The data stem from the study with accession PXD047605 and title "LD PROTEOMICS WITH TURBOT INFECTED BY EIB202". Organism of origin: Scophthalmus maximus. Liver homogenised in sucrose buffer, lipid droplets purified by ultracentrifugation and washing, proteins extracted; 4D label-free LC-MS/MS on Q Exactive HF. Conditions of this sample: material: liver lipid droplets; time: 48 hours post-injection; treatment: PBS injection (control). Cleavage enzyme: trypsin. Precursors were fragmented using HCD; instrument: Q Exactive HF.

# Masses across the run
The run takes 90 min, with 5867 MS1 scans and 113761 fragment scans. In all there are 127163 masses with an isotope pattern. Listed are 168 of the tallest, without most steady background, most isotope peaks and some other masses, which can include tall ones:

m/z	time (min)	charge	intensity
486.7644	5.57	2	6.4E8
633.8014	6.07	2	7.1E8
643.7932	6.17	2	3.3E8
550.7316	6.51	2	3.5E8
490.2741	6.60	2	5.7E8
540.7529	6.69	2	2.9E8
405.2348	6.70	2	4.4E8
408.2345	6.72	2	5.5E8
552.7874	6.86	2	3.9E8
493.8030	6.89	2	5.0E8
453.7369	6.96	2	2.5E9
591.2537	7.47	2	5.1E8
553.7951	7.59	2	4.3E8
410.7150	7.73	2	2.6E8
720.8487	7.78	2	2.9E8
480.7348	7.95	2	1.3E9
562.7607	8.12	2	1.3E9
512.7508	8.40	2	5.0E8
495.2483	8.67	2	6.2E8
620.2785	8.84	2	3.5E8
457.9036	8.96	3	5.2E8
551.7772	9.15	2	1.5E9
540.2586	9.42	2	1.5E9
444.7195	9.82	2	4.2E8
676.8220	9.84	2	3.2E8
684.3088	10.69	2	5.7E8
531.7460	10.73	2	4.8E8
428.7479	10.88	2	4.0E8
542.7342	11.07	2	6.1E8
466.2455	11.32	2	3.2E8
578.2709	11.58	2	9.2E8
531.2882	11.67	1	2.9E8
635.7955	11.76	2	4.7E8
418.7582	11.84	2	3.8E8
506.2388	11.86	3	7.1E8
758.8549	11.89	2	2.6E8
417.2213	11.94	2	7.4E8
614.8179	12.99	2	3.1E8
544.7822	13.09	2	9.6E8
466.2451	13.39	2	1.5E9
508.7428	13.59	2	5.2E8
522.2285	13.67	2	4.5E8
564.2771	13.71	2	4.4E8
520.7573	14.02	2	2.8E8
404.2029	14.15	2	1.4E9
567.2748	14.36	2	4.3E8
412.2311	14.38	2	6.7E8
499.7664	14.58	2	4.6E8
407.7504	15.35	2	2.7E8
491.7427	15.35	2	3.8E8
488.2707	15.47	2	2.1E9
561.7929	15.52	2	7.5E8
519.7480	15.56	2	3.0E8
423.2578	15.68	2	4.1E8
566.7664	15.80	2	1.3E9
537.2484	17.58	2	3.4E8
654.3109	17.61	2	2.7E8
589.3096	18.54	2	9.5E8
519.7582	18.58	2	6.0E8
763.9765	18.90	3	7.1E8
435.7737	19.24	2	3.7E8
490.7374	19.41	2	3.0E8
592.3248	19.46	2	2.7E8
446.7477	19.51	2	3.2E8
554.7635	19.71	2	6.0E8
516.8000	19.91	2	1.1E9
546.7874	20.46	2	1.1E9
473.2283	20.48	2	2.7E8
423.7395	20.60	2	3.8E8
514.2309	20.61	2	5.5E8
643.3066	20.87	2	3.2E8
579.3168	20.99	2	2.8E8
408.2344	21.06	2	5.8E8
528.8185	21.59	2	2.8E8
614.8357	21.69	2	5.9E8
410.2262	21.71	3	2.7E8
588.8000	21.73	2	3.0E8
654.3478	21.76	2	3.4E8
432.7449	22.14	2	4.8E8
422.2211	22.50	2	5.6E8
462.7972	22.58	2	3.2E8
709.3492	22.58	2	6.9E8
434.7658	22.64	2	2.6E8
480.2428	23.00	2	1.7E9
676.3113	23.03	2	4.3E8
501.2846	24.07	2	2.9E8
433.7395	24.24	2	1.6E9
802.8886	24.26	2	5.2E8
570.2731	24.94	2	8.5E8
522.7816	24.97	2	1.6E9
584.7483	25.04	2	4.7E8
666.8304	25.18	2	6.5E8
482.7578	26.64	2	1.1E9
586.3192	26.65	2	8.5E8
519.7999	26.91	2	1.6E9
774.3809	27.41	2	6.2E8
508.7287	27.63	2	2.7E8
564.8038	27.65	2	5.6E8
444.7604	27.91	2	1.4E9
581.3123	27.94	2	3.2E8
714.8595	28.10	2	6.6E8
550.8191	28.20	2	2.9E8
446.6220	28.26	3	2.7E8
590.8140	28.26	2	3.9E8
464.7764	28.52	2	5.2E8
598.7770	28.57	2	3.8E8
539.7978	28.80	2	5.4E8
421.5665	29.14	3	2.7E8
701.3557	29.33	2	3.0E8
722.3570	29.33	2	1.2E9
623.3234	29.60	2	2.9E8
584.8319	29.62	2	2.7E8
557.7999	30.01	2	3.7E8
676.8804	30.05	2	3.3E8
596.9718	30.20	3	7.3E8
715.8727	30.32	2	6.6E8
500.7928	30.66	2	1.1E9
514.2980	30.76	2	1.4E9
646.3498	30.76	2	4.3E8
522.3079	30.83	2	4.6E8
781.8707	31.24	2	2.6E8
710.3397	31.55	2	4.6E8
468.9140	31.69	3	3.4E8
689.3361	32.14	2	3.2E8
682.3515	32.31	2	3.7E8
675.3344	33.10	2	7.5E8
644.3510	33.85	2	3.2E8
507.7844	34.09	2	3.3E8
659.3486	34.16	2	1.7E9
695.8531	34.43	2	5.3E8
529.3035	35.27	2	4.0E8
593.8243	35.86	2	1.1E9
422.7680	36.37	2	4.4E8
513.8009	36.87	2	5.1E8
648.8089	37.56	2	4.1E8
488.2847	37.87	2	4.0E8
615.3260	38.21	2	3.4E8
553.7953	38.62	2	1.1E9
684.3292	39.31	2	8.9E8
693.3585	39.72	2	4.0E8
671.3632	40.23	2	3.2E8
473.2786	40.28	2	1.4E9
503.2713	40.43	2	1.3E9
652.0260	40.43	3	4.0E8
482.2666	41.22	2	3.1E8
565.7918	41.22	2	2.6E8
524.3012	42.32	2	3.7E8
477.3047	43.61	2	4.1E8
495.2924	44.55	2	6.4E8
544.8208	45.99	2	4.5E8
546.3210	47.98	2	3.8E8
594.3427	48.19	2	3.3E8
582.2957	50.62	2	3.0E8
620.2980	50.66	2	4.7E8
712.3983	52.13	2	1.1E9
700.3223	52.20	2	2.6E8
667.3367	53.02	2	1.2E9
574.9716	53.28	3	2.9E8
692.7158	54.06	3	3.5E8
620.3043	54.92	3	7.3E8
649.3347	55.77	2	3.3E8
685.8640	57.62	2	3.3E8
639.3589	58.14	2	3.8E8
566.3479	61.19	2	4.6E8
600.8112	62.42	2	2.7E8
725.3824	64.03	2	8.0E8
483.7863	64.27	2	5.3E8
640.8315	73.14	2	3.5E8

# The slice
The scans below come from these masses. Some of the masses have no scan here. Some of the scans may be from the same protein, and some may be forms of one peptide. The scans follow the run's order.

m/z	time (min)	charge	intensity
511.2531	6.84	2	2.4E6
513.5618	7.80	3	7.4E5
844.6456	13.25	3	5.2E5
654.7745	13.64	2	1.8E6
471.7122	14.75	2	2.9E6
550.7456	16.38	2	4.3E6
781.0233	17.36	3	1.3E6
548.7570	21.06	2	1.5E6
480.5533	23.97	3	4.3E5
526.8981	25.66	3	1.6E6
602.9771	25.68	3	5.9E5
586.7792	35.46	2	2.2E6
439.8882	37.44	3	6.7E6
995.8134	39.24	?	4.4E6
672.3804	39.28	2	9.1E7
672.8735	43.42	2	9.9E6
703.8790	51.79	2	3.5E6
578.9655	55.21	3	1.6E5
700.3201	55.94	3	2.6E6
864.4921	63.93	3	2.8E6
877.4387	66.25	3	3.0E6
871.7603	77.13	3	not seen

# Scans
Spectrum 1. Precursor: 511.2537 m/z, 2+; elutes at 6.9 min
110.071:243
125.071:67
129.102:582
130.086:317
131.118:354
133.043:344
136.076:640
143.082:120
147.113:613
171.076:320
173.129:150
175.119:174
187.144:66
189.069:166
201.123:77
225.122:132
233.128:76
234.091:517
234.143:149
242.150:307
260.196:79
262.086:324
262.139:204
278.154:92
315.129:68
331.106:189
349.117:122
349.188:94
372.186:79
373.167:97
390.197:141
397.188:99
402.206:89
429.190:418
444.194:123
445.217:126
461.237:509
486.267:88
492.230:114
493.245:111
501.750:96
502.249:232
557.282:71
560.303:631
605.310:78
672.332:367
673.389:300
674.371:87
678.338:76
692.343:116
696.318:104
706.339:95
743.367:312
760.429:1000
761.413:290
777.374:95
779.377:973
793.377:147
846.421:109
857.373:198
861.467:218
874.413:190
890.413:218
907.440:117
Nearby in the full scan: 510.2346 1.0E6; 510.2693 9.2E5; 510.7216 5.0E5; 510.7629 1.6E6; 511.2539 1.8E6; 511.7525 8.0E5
Matches:
1. C[Carbamidomethyl]TSGLIQDK	80%
2. C[Carbamidomethyl]TSLGIQDK	15%
These differ by one swap of neighbours.
Protein: Zinc finger and BTB domain-containing protein 41 (F2P81_000849, A0A6A4TI43), if the peptide is right
Ions assigned (top candidate):
m/z 760.429: y7
m/z 147.113: y1
m/z 129.102: y1-H2O
m/z 234.091: a2
m/z 133.043: a1
m/z 262.086: b2
m/z 130.086: y1-NH3
m/z 673.389: y6
m/z 502.249: prec-H2O(2+)
m/z 861.467: y8
m/z 262.139: y2
m/z 857.373: b8-H2O
m/z 331.106: b3-H2O
m/z 390.197: y3
m/z 349.117: b3
m/z 373.167: y3-NH3
m/z 372.186: y3-H2O

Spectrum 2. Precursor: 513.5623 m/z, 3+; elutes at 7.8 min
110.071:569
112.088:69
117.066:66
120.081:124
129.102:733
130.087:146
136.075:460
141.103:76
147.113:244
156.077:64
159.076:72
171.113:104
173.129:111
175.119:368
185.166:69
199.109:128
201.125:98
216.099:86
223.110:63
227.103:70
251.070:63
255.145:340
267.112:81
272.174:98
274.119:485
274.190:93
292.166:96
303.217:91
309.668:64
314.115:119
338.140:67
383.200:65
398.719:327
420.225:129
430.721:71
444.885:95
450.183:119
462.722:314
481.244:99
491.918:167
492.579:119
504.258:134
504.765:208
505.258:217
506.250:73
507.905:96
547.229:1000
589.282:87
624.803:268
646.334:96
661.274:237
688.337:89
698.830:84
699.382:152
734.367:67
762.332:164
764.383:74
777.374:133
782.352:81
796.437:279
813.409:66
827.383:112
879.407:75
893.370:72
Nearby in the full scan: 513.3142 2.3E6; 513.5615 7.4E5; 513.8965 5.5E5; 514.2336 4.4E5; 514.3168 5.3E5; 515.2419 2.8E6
Matches:
1. YKQPEMTNPC[Carbamidomethyl]DR	99%
Protein: EGF-like domain-containing protein (F2P81_011590, A0A6A4SW21)
Ions assigned:
m/z 547.229: y4
m/z 274.119: y4(2+)
m/z 136.075: Y immonium
m/z 175.119: y1
m/z 661.274: y5
m/z 762.332: y6
m/z 777.374: b6
m/z 420.225: b3
m/z 450.183: y3
m/z 292.166: b2
m/z 893.370: y7
m/z 112.088: R-NH3 immonium

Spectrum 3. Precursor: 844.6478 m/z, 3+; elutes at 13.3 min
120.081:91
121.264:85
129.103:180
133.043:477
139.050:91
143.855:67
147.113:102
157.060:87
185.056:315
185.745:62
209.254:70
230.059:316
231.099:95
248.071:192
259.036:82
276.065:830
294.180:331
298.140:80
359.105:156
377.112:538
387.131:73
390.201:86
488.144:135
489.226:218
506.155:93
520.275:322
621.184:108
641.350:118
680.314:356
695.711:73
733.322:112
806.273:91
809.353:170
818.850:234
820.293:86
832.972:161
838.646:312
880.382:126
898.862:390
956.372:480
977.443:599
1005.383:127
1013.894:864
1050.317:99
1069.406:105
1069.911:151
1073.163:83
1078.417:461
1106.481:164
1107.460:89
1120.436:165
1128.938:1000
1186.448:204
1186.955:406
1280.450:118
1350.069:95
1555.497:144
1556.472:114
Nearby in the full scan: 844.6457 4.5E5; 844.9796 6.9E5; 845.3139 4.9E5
Matches:
1. C[Carbamidomethyl]DTEDDC[Carbamidomethyl]GDRSDEPAEC[Carbamidomethyl]PEFK	99%
Protein: EGF-like domain-containing protein (F2P81_011590, A0A6A4SW21)
Ions assigned:
m/z 1128.938: y19(2+)
m/z 1013.894: y17(2+)
m/z 276.065: b2
m/z 977.443: y8
m/z 377.112: b3
m/z 956.372: y16(2+)
m/z 133.043: a1
m/z 1078.417: y18(2+)
m/z 1186.955: y20(2+) isotope
m/z 898.862: y15(2+)
m/z 680.314: y5
m/z 294.180: y2
m/z 520.275: y4
m/z 838.646: prec-H2O(3+)
m/z 818.850: y14(2+)
m/z 489.226: y8(2+)
m/z 1186.448: y20(2+)
m/z 248.071: a2
m/z 129.103: y1-H2O
m/z 809.353: y6
m/z 1120.436: y19-NH3(2+)
m/z 1106.481: y9
m/z 359.105: b3-H2O
m/z 1069.911: y18-NH3(2+)
m/z 1555.497: b13
m/z 488.144: b4-H2O
m/z 1005.383: y17-NH3(2+)
m/z 880.382: y7
m/z 621.184: b5
m/z 1069.406: y18-H2O(2+)
m/z 147.113: y1
m/z 231.099: internal TE
m/z 506.155: b4
m/z 120.081: F immonium
m/z 298.140: internal EPA
m/z 387.131: internal EC[Carbamidomethyl]P

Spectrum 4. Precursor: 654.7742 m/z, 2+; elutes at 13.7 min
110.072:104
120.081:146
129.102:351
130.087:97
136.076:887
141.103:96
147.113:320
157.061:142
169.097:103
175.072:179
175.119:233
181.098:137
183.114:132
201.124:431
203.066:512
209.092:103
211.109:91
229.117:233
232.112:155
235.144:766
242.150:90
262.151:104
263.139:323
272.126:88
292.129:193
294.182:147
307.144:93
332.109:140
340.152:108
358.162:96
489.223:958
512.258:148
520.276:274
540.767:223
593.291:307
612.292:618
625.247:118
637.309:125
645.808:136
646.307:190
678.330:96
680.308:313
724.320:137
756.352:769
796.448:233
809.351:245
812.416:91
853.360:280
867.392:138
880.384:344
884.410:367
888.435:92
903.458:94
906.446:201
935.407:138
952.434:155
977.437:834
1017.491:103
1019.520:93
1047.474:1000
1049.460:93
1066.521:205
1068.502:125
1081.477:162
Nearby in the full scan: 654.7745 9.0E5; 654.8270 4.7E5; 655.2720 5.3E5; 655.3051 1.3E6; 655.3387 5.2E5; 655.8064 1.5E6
Against scan 3, this peptide measures about 1223.39 Da lighter. Shared peaks include that scan's y1, y2, y4, y5, y6, y7, y8 and y8(2+). Shifted by that mass: scan 3's b13 to 332.109 (b3 here).
Matches:
1. SDEPAEC[Carbamidomethyl]PEFK	99%
Protein: EGF-like domain-containing protein (F2P81_011590, A0A6A4SW21)
Ions assigned:
m/z 489.223: y8(2+)
m/z 977.437: y8
m/z 203.066: b2
m/z 129.102: y1-H2O
m/z 880.384: y7
m/z 147.113: y1
m/z 680.308: y5
m/z 520.276: y4
m/z 809.351: y6
m/z 175.072: a2
m/z 294.182: y2
m/z 120.081: F immonium
m/z 332.109: b3
m/z 130.087: y1-NH3
Apparently also in the isolation window: EVEVEVESM[Oxidation]DK (2+), giving b2 229.117, b3 358.162, y5 625.247, y6 724.320, y7 853.360, y8 952.434, y9 1081.477

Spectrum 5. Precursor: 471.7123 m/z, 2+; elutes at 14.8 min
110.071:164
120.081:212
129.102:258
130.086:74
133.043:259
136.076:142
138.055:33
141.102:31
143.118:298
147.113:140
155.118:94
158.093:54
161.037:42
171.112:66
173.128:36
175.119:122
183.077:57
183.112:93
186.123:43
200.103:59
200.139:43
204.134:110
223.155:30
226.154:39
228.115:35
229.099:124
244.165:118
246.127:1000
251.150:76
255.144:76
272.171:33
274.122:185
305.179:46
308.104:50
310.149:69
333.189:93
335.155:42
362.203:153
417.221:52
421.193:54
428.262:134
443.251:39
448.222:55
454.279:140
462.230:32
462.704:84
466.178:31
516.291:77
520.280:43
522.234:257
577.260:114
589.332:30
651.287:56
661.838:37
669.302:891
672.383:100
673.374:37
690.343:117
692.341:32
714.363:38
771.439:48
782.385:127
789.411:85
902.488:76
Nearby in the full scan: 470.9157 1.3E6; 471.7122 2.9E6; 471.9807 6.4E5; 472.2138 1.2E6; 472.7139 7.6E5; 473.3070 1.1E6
Matches:
1. C[Carbamidomethyl]LFC[Carbamidomethyl]GTGK	99%
Protein: EGF-like domain-containing protein (F2P81_011590, A0A6A4SW21)
Ions assigned:
m/z 246.127: a2
m/z 669.302: y6
m/z 133.043: a1
m/z 129.102: y1-H2O
m/z 522.234: y5
m/z 120.081: F immonium
m/z 274.122: b2
m/z 362.203: y4
m/z 147.113: y1
m/z 782.385: y7
m/z 204.134: y2
m/z 462.704: prec-H2O(2+)
m/z 130.086: y1-NH3
m/z 651.287: y6-H2O
m/z 421.193: b3
m/z 308.104: internal FC[Carbamidomethyl]
m/z 305.179: y3
m/z 186.123: y2-H2O
m/z 335.155: y6(2+)
m/z 466.178: internal FC[Carbamidomethyl]GT
Apparently also in the isolation window: AQTAHLVLEDGTR (3+), giving y1 175.119, b2 200.103, y3 333.189, y5 577.260, y6 690.343, y7 789.411, y8 902.488

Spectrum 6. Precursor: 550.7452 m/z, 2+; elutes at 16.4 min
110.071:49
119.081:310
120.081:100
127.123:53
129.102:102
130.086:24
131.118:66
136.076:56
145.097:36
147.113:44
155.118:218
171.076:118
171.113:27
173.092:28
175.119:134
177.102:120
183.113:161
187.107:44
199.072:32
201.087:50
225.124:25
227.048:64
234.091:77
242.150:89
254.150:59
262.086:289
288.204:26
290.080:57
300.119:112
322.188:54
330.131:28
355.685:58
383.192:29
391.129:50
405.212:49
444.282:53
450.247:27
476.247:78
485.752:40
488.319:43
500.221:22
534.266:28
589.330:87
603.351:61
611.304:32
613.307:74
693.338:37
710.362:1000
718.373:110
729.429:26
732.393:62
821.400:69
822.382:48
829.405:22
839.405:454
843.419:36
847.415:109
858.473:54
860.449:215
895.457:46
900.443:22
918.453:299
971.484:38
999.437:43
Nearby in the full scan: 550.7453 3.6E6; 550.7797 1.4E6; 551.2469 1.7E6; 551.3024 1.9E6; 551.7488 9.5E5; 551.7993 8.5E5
Matches:
1. TC[Carbamidomethyl]EPYQFR	99%
Protein: EGF-like domain-containing protein (F2P81_011590, A0A6A4SW21)
Ions assigned:
m/z 710.362: y5
m/z 839.405: y6
m/z 262.086: b2
m/z 175.119: y1
m/z 120.081: F immonium
m/z 234.091: a2
m/z 613.307: y4
m/z 821.400: y6-H2O
m/z 355.685: y5(2+)
m/z 290.080: internal C[Carbamidomethyl]E
m/z 136.076: Y immonium
m/z 322.188: y2
m/z 391.129: b3
m/z 822.382: y6-NH3
m/z 999.437: y7
m/z 693.338: y5-NH3
m/z 450.247: y3
m/z 500.221: y7(2+)

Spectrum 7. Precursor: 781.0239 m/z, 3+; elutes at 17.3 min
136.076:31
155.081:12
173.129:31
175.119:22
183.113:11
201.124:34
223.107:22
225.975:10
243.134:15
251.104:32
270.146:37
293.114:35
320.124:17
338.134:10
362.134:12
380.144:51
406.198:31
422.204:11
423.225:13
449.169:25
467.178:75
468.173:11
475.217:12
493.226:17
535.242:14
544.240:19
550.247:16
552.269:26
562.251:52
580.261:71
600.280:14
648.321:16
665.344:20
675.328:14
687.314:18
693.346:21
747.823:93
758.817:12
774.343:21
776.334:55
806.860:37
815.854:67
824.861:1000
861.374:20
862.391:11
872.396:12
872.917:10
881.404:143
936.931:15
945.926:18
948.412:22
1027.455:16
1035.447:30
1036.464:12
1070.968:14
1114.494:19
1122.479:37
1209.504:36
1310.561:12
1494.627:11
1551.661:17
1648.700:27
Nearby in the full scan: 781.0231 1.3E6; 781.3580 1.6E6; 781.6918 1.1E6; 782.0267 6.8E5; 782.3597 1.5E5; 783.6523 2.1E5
Matches:
1. ISSYELPGPSTSSSSSSSSNSHR	99%
Protein: EGF-like domain-containing protein (F2P81_011590, A0A6A4SW21)
Ions assigned:
m/z 824.861: y17(2+)
m/z 881.404: y18(2+)
m/z 747.823: y15(2+)
m/z 467.178: internal SSYE
m/z 580.261: b5
m/z 815.854: y17-H2O(2+)
m/z 776.334: y16(2+)
m/z 562.251: b5-H2O
m/z 380.144: internal SYE
m/z 1122.479: y11
m/z 270.146: b3-H2O
m/z 1209.504: y12
m/z 293.114: internal YE
m/z 201.124: b2
m/z 251.104: internal SY
m/z 173.129: a2
m/z 136.076: Y immonium
m/z 406.198: internal YEL
m/z 1035.447: y10
m/z 1648.700: y17
m/z 552.269: a5
m/z 223.107: internal SY-CO
m/z 175.119: y1
m/z 948.412: y9
m/z 774.343: y7
m/z 693.346: b6
m/z 861.374: y8
m/z 1114.494: y22(2+)
m/z 945.926: y19(2+)
m/z 687.314: y6
m/z 493.226: internal SYEL
m/z 320.124: internal SSY-H2O
m/z 1551.661: y16
m/z 1027.455: y20(2+)
m/z 243.134: internal EL
m/z 936.931: y19-H2O(2+)
m/z 675.328: b6-H2O
m/z 1070.968: y21(2+)
m/z 600.280: y5
m/z 872.396: y18-H2O(2+)
m/z 362.134: internal SYE-H2O
m/z 155.081: internal PG
m/z 1310.561: y13
m/z 183.113: b2-H2O
m/z 1494.627: y15
m/z 338.134: internal SSY

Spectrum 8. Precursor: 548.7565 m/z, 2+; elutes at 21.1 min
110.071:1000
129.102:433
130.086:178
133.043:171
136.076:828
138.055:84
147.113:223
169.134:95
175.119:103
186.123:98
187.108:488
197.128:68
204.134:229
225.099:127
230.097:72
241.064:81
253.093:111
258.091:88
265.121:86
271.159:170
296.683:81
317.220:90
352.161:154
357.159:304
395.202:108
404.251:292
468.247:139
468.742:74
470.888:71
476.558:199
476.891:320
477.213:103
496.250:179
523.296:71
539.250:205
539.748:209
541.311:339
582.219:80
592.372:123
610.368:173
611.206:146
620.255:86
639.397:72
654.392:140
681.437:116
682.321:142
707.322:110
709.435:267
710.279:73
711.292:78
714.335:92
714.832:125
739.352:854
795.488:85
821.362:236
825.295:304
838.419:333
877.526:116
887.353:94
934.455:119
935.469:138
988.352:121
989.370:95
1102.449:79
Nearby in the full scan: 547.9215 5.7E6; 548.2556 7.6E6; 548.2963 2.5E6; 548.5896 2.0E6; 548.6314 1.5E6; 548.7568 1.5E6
Matches:
1. C[Carbamidomethyl]PVGWTGYR selected as M+1	99%
Protein: EGF-like domain-containing protein (F2P81_011590, A0A6A4SW21)
Ions assigned:
m/z 739.352: y6
m/z 136.076: Y immonium
m/z 838.419: y7
m/z 357.159: b3
m/z 539.748: prec-NH3(2+)
m/z 539.250: prec-H2O(2+)
m/z 496.250: y4
m/z 133.043: a1
m/z 682.321: y5
m/z 935.469: y8
m/z 395.202: y3
m/z 175.119: y1
m/z 258.091: b2
m/z 230.097: a2

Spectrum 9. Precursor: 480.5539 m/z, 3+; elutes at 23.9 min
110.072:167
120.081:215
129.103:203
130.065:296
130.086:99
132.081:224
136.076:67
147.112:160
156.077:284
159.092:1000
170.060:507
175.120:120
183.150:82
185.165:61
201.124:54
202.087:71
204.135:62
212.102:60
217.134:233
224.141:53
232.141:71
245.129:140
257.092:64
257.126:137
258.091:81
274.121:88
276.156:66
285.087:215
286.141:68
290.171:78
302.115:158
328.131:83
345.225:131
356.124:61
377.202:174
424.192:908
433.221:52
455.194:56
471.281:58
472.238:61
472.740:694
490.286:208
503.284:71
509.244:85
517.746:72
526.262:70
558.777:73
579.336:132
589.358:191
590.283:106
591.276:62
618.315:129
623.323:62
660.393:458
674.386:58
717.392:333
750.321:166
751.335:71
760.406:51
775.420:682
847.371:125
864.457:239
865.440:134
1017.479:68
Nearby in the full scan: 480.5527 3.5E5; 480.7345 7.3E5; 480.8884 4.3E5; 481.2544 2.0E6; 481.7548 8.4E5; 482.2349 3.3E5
Matches:
1. WSDWGDNPHIGR	95%
Protein: EGF-like domain-containing protein (F2P81_011590, A0A6A4SW21)
Ions assigned:
m/z 159.092: W immonium
m/z 110.072: H immonium
m/z 865.440: y8
m/z 579.336: y5
m/z 345.225: y3
m/z 175.120: y1
m/z 274.121: b2
m/z 290.171: y5(2+)
m/z 517.746: y9-NH3(2+)
m/z 232.141: y2
m/z 526.262: y9(2+)
m/z 433.221: y8(2+)

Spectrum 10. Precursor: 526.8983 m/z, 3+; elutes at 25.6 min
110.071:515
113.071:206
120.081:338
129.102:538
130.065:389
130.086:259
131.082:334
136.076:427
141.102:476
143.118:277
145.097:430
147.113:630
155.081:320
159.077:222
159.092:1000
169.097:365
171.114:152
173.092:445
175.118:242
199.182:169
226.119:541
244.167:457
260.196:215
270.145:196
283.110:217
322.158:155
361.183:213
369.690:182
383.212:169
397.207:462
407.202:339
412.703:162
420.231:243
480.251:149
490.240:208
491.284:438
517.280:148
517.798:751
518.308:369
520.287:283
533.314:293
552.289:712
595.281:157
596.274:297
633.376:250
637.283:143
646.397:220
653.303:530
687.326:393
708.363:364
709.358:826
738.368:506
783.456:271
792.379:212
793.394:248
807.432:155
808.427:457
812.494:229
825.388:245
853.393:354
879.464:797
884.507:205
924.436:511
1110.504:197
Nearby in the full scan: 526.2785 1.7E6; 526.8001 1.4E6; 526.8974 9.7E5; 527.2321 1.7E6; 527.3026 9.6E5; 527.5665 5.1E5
Matches:
1. GTM[Oxidation]YWADWGNHPK	99%
Protein: EGF-like domain-containing protein (F2P81_011590, A0A6A4SW21)
Ions assigned:
m/z 159.092: W immonium
m/z 552.289: y5
m/z 147.113: y1
m/z 129.102: y1-H2O
m/z 110.071: H immonium
m/z 924.436: y8
m/z 738.368: y6
m/z 244.167: y2
m/z 136.076: Y immonium
m/z 853.393: y7
m/z 131.082: a2
m/z 130.086: y1-NH3
m/z 159.077: b2
m/z 1110.504: y9
m/z 369.690: y6(2+)
m/z 637.283: y10(2+)

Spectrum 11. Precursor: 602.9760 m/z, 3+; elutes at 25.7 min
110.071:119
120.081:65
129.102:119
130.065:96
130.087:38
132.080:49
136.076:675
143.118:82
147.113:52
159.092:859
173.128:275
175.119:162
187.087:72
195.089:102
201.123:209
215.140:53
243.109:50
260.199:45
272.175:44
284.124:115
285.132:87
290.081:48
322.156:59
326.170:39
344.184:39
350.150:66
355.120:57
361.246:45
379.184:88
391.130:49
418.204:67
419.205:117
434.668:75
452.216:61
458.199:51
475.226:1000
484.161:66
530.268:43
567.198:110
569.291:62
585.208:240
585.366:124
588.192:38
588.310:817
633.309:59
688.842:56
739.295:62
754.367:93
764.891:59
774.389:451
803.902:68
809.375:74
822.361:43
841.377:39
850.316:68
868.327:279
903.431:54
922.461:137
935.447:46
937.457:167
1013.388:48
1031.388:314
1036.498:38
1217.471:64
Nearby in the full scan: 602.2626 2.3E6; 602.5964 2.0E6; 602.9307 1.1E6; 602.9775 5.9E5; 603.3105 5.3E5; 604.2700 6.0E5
Matches: not identified
Several fragments fit a peptide of similar m/z: GHC[Carbamidomethyl]ETPGEYWLGNER (3+), giving y1 175.119, b2 195.089, b3 355.120, y3 418.204, y4 475.226, b4 484.161, b5 585.208, y5 588.310, y6 774.389, b8 868.327, y7 937.457, b9 1031.388, b10 1217.471

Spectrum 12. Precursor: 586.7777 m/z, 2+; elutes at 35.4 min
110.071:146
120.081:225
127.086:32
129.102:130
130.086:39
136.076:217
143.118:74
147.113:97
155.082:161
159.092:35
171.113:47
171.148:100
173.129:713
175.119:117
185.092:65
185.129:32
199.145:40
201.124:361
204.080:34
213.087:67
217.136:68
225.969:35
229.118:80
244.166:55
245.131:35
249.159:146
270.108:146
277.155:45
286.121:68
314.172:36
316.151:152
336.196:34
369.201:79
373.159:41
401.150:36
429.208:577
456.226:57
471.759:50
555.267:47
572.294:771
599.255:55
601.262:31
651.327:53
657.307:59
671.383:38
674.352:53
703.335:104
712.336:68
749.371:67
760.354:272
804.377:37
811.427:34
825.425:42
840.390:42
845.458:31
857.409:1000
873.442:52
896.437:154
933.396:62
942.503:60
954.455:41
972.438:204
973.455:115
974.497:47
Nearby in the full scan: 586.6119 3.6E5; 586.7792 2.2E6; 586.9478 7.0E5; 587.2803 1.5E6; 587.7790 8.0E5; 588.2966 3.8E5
Matches:
1. SLDPGMPNWR	95%
Protein: EGF-like domain-containing protein (F2P81_011590, A0A6A4SW21)
Ions assigned:
m/z 857.409: y7
m/z 572.294: y4
m/z 173.129: a2
m/z 429.208: y7(2+)
m/z 201.124: b2
m/z 760.354: y6
m/z 972.438: y8
m/z 155.082: internal PG
m/z 316.151: b3
m/z 270.108: internal DPG
m/z 175.119: y1
m/z 703.335: y5
m/z 229.118: internal LD
m/z 286.121: internal PGM
m/z 213.087: internal DP
m/z 185.092: internal DP-CO
m/z 555.267: y4-NH3
m/z 840.390: y7-NH3
m/z 401.150: internal DPGM
m/z 159.092: W immonium
m/z 127.086: internal PG-CO
m/z 601.262: b6

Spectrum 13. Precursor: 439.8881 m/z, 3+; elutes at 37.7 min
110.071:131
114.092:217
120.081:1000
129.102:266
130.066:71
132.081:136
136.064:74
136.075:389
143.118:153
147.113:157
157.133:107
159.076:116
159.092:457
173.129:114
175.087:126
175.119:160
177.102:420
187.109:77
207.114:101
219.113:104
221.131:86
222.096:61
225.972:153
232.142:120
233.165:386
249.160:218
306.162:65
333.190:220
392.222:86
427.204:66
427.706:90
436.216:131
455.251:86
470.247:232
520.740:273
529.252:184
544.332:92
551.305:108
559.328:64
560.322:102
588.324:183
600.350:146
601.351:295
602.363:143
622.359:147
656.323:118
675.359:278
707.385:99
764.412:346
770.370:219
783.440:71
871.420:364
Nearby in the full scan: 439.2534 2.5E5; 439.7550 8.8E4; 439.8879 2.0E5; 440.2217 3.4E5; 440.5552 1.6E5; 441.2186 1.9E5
Matches:
1. IFWTNWHTGR	99%
Protein: EGF-like domain-containing protein (F2P81_011590, A0A6A4SW21)
Ions assigned:
m/z 120.081: F immonium
m/z 159.092: W immonium
m/z 233.165: a2
m/z 871.420: y7
m/z 520.740: y8-NH3(2+)
m/z 470.247: y4
m/z 333.190: y3
m/z 770.370: y6
m/z 529.252: y8(2+)
m/z 175.119: y1
m/z 110.071: H immonium
m/z 436.216: y7(2+)
m/z 232.142: y2
m/z 656.323: y5
m/z 159.076: internal TG
m/z 427.706: y7-NH3(2+)
m/z 427.204: y7-H2O(2+)

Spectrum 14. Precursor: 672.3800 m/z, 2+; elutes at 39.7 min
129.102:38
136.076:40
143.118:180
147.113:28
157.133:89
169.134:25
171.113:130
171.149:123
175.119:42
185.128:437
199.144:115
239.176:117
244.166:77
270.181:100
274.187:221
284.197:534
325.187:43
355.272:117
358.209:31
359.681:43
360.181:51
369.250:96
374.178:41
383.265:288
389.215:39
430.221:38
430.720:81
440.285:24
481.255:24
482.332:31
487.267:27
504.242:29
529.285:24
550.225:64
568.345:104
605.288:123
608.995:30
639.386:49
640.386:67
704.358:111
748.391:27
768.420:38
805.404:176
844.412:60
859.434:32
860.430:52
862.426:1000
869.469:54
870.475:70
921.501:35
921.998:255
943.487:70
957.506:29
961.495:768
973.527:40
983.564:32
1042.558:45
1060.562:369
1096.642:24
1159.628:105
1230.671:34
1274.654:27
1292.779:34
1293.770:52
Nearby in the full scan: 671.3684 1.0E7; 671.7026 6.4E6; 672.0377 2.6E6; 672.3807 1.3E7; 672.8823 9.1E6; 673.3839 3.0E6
Matches:
1. IAVVVGTVTDDVR	99%
Protein: 60S ribosomal protein L18 (SMAX5B_012056, A0A2U9AY17)
Ions assigned:
m/z 862.426: y8
m/z 961.495: y9
m/z 284.197: b3
m/z 185.128: b2
m/z 1060.562: y10
m/z 383.265: b4
m/z 274.187: y2
m/z 143.118: internal AV-CO
m/z 805.404: y7
m/z 171.113: internal AV
m/z 605.288: y5
m/z 171.149: internal VV-CO
m/z 355.272: a4
m/z 199.144: internal VV
m/z 704.358: y6
m/z 1159.628: y11
m/z 270.181: internal AVV
m/z 369.250: internal AVVV
m/z 157.133: a2
m/z 943.487: y9-H2O
m/z 844.412: y8-H2O
m/z 1042.558: y10-H2O
m/z 175.119: y1
m/z 389.215: y3
m/z 1230.671: y12
m/z 482.332: b5
m/z 504.242: y4
m/z 481.255: y9(2+)

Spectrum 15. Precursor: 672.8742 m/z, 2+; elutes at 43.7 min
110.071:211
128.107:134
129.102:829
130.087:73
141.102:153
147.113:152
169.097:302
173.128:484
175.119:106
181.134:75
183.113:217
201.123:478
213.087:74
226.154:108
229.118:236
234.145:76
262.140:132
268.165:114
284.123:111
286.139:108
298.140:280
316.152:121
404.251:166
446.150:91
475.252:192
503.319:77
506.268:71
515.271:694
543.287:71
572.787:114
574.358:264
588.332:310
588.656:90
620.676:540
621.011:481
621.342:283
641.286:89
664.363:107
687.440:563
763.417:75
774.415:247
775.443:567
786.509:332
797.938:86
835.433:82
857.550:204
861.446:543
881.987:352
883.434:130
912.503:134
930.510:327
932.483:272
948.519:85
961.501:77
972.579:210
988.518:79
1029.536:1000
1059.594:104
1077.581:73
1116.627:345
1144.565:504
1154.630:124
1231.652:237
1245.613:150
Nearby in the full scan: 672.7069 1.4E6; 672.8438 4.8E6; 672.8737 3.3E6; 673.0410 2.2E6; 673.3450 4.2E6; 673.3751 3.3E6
Matches:
1. LDGSDAVIAVSGIK	99%
Protein: EGF-like domain-containing protein (F2P81_011590, A0A6A4SW21)
Ions assigned:
m/z 129.102: y1-H2O
m/z 687.440: y7
m/z 201.123: a2
m/z 1116.627: y12
m/z 786.509: y8
m/z 574.358: y6
m/z 1231.652: y13
m/z 229.118: b2
m/z 972.579: y10
m/z 857.550: y9
m/z 404.251: y4
m/z 147.113: y1
m/z 286.139: b3
m/z 664.363: prec-NH3(2+)
m/z 503.319: y5
m/z 130.087: y1-NH3
Apparently also in the isolation window: VTDPASWINVDK (2+), giving y2 262.140, b3 316.152, y4 475.252, y5 588.332, y6 774.415, y7 861.446, y8 932.483, y9 1029.536, y10 1144.565, y11 1245.613

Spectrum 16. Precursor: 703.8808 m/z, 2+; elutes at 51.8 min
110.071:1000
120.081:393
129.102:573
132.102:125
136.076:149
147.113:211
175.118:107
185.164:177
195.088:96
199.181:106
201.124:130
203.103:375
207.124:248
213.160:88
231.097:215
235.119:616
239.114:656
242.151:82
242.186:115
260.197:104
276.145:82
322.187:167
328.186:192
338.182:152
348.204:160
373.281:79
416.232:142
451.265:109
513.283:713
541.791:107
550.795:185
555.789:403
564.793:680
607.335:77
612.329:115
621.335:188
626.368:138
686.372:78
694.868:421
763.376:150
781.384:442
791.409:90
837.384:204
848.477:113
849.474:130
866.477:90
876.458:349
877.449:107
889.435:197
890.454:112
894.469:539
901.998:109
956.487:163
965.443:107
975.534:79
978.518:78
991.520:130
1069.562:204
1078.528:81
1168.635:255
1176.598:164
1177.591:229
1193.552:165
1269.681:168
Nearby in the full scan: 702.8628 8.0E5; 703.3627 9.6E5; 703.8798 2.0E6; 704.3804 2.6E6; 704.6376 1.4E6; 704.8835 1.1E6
Matches:
1. HTVLSQDIPHIF	90%
Protein: EGF-like domain-containing protein (F2P81_011590, A0A6A4SW21)
Ions assigned:
m/z 110.071: H immonium
m/z 513.283: y4
m/z 564.793: b10(2+)
m/z 239.114: b2
m/z 235.119: internal PH
m/z 894.469: b8
m/z 781.384: b7
m/z 694.868: prec-H2O(2+)
m/z 555.789: b10-H2O(2+)
m/z 120.081: F immonium
m/z 876.458: b8-H2O
m/z 1168.635: y10
m/z 207.124: internal PH-CO
m/z 1069.562: y9
m/z 621.335: b11(2+)
m/z 185.164: internal VL-CO
m/z 1269.681: y11
m/z 956.487: y8
m/z 348.204: internal IPH
m/z 338.182: b3
m/z 763.376: b7-H2O
m/z 416.232: y3
m/z 626.368: y5
m/z 201.124: internal TV
m/z 991.520: b9
m/z 612.329: b11-H2O(2+)
m/z 451.265: b4
m/z 877.449: b8-NH3
m/z 866.477: a8
m/z 213.160: internal VL

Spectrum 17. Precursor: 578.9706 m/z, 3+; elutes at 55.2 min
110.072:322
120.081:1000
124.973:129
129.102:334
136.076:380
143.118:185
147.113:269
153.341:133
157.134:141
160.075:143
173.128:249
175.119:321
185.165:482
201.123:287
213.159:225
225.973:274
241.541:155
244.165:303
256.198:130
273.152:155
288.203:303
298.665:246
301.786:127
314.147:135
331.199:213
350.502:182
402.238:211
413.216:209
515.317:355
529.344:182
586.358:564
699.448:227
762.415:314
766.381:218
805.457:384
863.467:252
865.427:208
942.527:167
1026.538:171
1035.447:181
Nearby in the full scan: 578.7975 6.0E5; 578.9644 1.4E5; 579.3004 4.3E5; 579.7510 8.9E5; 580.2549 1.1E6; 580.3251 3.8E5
Matches:
1. AGGQVMTFDQLALASPK selected as M+1	99%
Protein: 60S ribosomal protein L18 (SMAX5B_012056, A0A2U9AY17)
Ions assigned:
m/z 120.081: F immonium
m/z 586.358: y6
m/z 515.317: y5
m/z 129.102: y1-H2O
m/z 244.165: y2
m/z 147.113: y1
m/z 699.448: y7
m/z 331.199: y3
m/z 402.238: y4
m/z 413.216: b5
m/z 942.527: y9
m/z 314.147: b4

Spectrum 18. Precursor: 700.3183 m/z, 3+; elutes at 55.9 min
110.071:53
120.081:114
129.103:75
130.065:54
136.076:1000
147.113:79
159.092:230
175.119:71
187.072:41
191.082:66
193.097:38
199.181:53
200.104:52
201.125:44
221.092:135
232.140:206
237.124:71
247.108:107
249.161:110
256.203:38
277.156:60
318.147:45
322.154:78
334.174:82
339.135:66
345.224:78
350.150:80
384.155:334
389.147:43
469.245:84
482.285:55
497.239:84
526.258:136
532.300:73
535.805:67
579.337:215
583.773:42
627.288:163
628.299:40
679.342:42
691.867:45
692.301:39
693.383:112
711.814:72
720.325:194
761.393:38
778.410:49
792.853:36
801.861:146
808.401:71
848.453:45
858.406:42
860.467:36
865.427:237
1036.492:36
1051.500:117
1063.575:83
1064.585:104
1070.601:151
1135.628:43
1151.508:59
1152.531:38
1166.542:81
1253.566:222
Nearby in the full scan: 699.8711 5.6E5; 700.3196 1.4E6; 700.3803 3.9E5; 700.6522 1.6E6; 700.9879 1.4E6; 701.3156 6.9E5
Against scan 9, the neutral mass is about 659.29 Da heavier. Shared peaks include that scan's y1, y2, y3, y5, y8 and y9(2+).
Matches:
1. YGYLYWSDWGDNPHIGR	99%
Protein: EGF-like domain-containing protein (F2P81_011590, A0A6A4SW21)
Ions assigned:
m/z 136.076: Y immonium
m/z 384.155: b3
m/z 865.427: y8
m/z 159.092: W immonium
m/z 1253.566: y11
m/z 579.337: y5
m/z 232.140: y2
m/z 720.325: y12(2+)
m/z 627.288: y11(2+)
m/z 801.861: y13(2+)
m/z 526.258: y9(2+)
m/z 221.092: b2
m/z 1051.500: y9
m/z 693.383: y6
m/z 249.161: internal YL-CO
m/z 497.239: b4
m/z 469.245: a4
m/z 334.174: internal GYL
m/z 1166.542: y10
m/z 350.150: internal YW
m/z 322.154: internal YW-CO
m/z 345.224: y3
m/z 711.814: y12-NH3(2+)
m/z 175.119: y1
m/z 808.401: y7
m/z 277.156: internal YL
m/z 482.285: y4
m/z 110.071: H immonium
m/z 389.147: internal WSD
m/z 583.773: y10(2+)
m/z 858.406: y14(2+)
m/z 193.097: a2
m/z 792.853: y13-H2O(2+)

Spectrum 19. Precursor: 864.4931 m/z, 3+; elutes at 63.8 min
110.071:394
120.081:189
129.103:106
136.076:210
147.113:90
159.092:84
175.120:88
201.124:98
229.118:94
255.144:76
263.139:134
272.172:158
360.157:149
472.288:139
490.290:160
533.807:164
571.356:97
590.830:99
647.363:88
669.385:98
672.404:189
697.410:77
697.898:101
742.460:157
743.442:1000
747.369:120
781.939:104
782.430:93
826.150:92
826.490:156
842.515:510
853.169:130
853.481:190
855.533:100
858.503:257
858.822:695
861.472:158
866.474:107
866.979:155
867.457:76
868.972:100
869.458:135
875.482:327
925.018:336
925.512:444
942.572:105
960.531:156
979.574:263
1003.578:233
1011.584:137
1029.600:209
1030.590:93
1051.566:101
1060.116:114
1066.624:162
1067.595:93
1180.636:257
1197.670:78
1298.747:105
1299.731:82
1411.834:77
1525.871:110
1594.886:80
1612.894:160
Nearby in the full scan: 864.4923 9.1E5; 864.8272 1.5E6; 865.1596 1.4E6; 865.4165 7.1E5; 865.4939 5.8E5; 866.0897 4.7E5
Matches: no reliable match

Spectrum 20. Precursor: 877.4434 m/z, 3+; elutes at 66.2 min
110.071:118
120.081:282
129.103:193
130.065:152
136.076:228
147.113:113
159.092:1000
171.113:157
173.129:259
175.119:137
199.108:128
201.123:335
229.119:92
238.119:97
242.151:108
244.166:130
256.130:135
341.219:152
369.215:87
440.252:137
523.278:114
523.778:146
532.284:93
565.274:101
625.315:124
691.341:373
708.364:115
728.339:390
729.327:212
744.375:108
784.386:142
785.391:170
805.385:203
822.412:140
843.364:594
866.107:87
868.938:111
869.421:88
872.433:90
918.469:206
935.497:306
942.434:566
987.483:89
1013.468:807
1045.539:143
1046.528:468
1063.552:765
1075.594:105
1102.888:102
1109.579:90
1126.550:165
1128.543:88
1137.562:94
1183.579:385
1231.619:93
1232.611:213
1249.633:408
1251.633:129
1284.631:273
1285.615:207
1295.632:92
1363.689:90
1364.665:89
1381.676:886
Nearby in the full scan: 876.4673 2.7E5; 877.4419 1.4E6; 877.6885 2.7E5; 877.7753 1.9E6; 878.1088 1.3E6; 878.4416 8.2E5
Matches:
1. QTLVHENIQWPTGLAVDYFNER	90%
Protein: EGF-like domain-containing protein (F2P81_011590, A0A6A4SW21)
Ions assigned:
m/z 159.092: W immonium
m/z 1381.676: y12
m/z 1013.468: y8
m/z 1063.552: b9
m/z 843.364: y6
m/z 942.434: y7
m/z 1046.528: b9-NH3
m/z 1249.633: b10
m/z 728.339: y5
m/z 1183.579: y10
m/z 691.341: y12(2+)
m/z 935.497: b8
m/z 120.081: F immonium
m/z 1284.631: y11
m/z 136.076: Y immonium
m/z 1232.611: b10-NH3
m/z 918.469: b8-NH3
m/z 805.385: b7-NH3
m/z 1126.550: y9
m/z 171.113: internal GL
m/z 341.219: internal GLAV
m/z 523.778: b9-H2O(2+) isotope
m/z 1045.539: b9-H2O
m/z 784.386: y13(2+)
m/z 822.412: b7
m/z 440.252: internal PTGLA
m/z 175.119: y1
m/z 256.130: internal PTG
m/z 1251.633: y21(2+)
m/z 199.108: internal PT
m/z 625.315: b10(2+)
m/z 110.071: H immonium
m/z 708.364: b6
m/z 523.278: b9-H2O(2+)
m/z 242.151: internal IQ
m/z 744.375: b13-NH3(2+)
m/z 565.274: y4
m/z 238.119: internal PTG-H2O
m/z 1231.619: b10-H2O
m/z 532.284: b9(2+)
m/z 1364.665: y12-NH3
m/z 369.215: internal PTGL

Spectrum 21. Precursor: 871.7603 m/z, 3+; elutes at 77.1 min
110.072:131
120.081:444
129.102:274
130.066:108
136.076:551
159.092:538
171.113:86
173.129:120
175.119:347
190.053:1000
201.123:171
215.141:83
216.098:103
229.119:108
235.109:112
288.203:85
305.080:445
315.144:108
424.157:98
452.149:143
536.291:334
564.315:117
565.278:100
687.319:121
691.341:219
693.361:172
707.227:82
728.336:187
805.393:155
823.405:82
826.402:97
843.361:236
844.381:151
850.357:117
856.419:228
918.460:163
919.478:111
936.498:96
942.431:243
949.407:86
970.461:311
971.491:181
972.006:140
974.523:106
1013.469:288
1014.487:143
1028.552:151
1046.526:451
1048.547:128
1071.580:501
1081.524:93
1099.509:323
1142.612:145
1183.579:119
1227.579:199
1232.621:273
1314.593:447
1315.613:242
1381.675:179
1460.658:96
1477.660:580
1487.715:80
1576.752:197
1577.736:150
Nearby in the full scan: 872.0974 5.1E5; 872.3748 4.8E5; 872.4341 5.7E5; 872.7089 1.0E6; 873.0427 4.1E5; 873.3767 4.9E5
Relative to scan 20, this peptide measures about 17.05 Da lighter. Shared peaks include scan 20's y1, y4, y5, y6, y7, y8, y10 and y12. Shifted by that mass: that scan's b8 to 918.460, b9 to 1046.526.
Matches:
1. [Gln->pyro-Glu]-QTLVHENIQWPTGLAVDYFNER	99%
Protein: EGF-like domain-containing protein (F2P81_011590, A0A6A4SW21)
Ions assigned:
m/z 136.076: Y immonium
m/z 159.092: W immonium
m/z 1046.526: b9
m/z 120.081: F immonium
m/z 175.119: y1
m/z 1013.469: y8
m/z 942.431: y7
m/z 843.361: y6
m/z 691.341: b6
m/z 728.336: y5
m/z 1381.675: y12
m/z 918.460: b8
m/z 110.072: H immonium
m/z 1183.579: y10
m/z 565.278: y4
m/z 1487.715: b13

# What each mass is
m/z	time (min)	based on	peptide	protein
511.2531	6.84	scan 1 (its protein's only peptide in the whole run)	C[Carbamidomethyl]TSGLIQDK (uncertain)	Zinc finger and BTB domain-containing protein 41 (A0A6A4TI43), if the peptide is right (rests on one peptide)
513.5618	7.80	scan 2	YKQPEMTNPC[Carbamidomethyl]DR	EGF-like domain-containing protein (A0A6A4SW21)
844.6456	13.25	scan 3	C[Carbamidomethyl]DTEDDC[Carbamidomethyl]GDRSDEPAEC[Carbamidomethyl]PEFK	EGF-like domain-containing protein (A0A6A4SW21)
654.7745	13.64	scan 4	SDEPAEC[Carbamidomethyl]PEFK	EGF-like domain-containing protein (A0A6A4SW21)
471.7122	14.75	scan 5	C[Carbamidomethyl]LFC[Carbamidomethyl]GTGK	EGF-like domain-containing protein (A0A6A4SW21)
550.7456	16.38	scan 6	TC[Carbamidomethyl]EPYQFR	EGF-like domain-containing protein (A0A6A4SW21)
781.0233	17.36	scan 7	ISSYELPGPSTSSSSSSSSNSHR	EGF-like domain-containing protein (A0A6A4SW21)
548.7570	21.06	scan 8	C[Carbamidomethyl]PVGWTGYR selected as M+1	EGF-like domain-containing protein (A0A6A4SW21)
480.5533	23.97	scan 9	WSDWGDNPHIGR	EGF-like domain-containing protein (A0A6A4SW21)
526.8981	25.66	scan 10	GTM[Oxidation]YWADWGNHPK	EGF-like domain-containing protein (A0A6A4SW21)
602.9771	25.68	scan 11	unlabelled	-
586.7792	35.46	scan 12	SLDPGMPNWR	EGF-like domain-containing protein (A0A6A4SW21)
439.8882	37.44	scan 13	IFWTNWHTGR	EGF-like domain-containing protein (A0A6A4SW21)
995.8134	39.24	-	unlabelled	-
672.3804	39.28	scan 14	IAVVVGTVTDDVR	60S ribosomal protein L18 (A0A2U9AY17)
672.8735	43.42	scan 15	LDGSDAVIAVSGIK	EGF-like domain-containing protein (A0A6A4SW21)
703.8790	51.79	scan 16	HTVLSQDIPHIF	EGF-like domain-containing protein (A0A6A4SW21)
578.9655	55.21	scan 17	AGGQVMTFDQLALASPK selected as M+1	60S ribosomal protein L18 (A0A2U9AY17)
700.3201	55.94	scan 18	YGYLYWSDWGDNPHIGR	EGF-like domain-containing protein (A0A6A4SW21)
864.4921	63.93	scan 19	unlabelled	-
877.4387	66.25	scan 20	QTLVHENIQWPTGLAVDYFNER	EGF-like domain-containing protein (A0A6A4SW21)
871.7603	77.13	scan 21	[Gln->pyro-Glu]-QTLVHENIQWPTGLAVDYFNER	EGF-like domain-containing protein (A0A6A4SW21)

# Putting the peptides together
- Scans 2, 3, 4, 5, 6, 7, 8, 9, 10, 12, 13, 15, 16, 18, 20 and 21: 15 peptides of EGF-like domain-containing protein (F2P81_011590, A0A6A4SW21). These scans cover residues 3152-3168, 3220-3231, 3349-3369, 3531-3538, 3879-3888, 3913-3945, 4018-4030, 4042-4063, 4079-4092, 4148-4159, 4350-4357 and 4404-4412 of its 4552 residues.
- Scans 14 and 17: 2 peptides of 60S ribosomal protein L18 (SMAX5B_012056, A0A2U9AY17). These scans cover residues 213-225 and 250-266 of its 322 residues.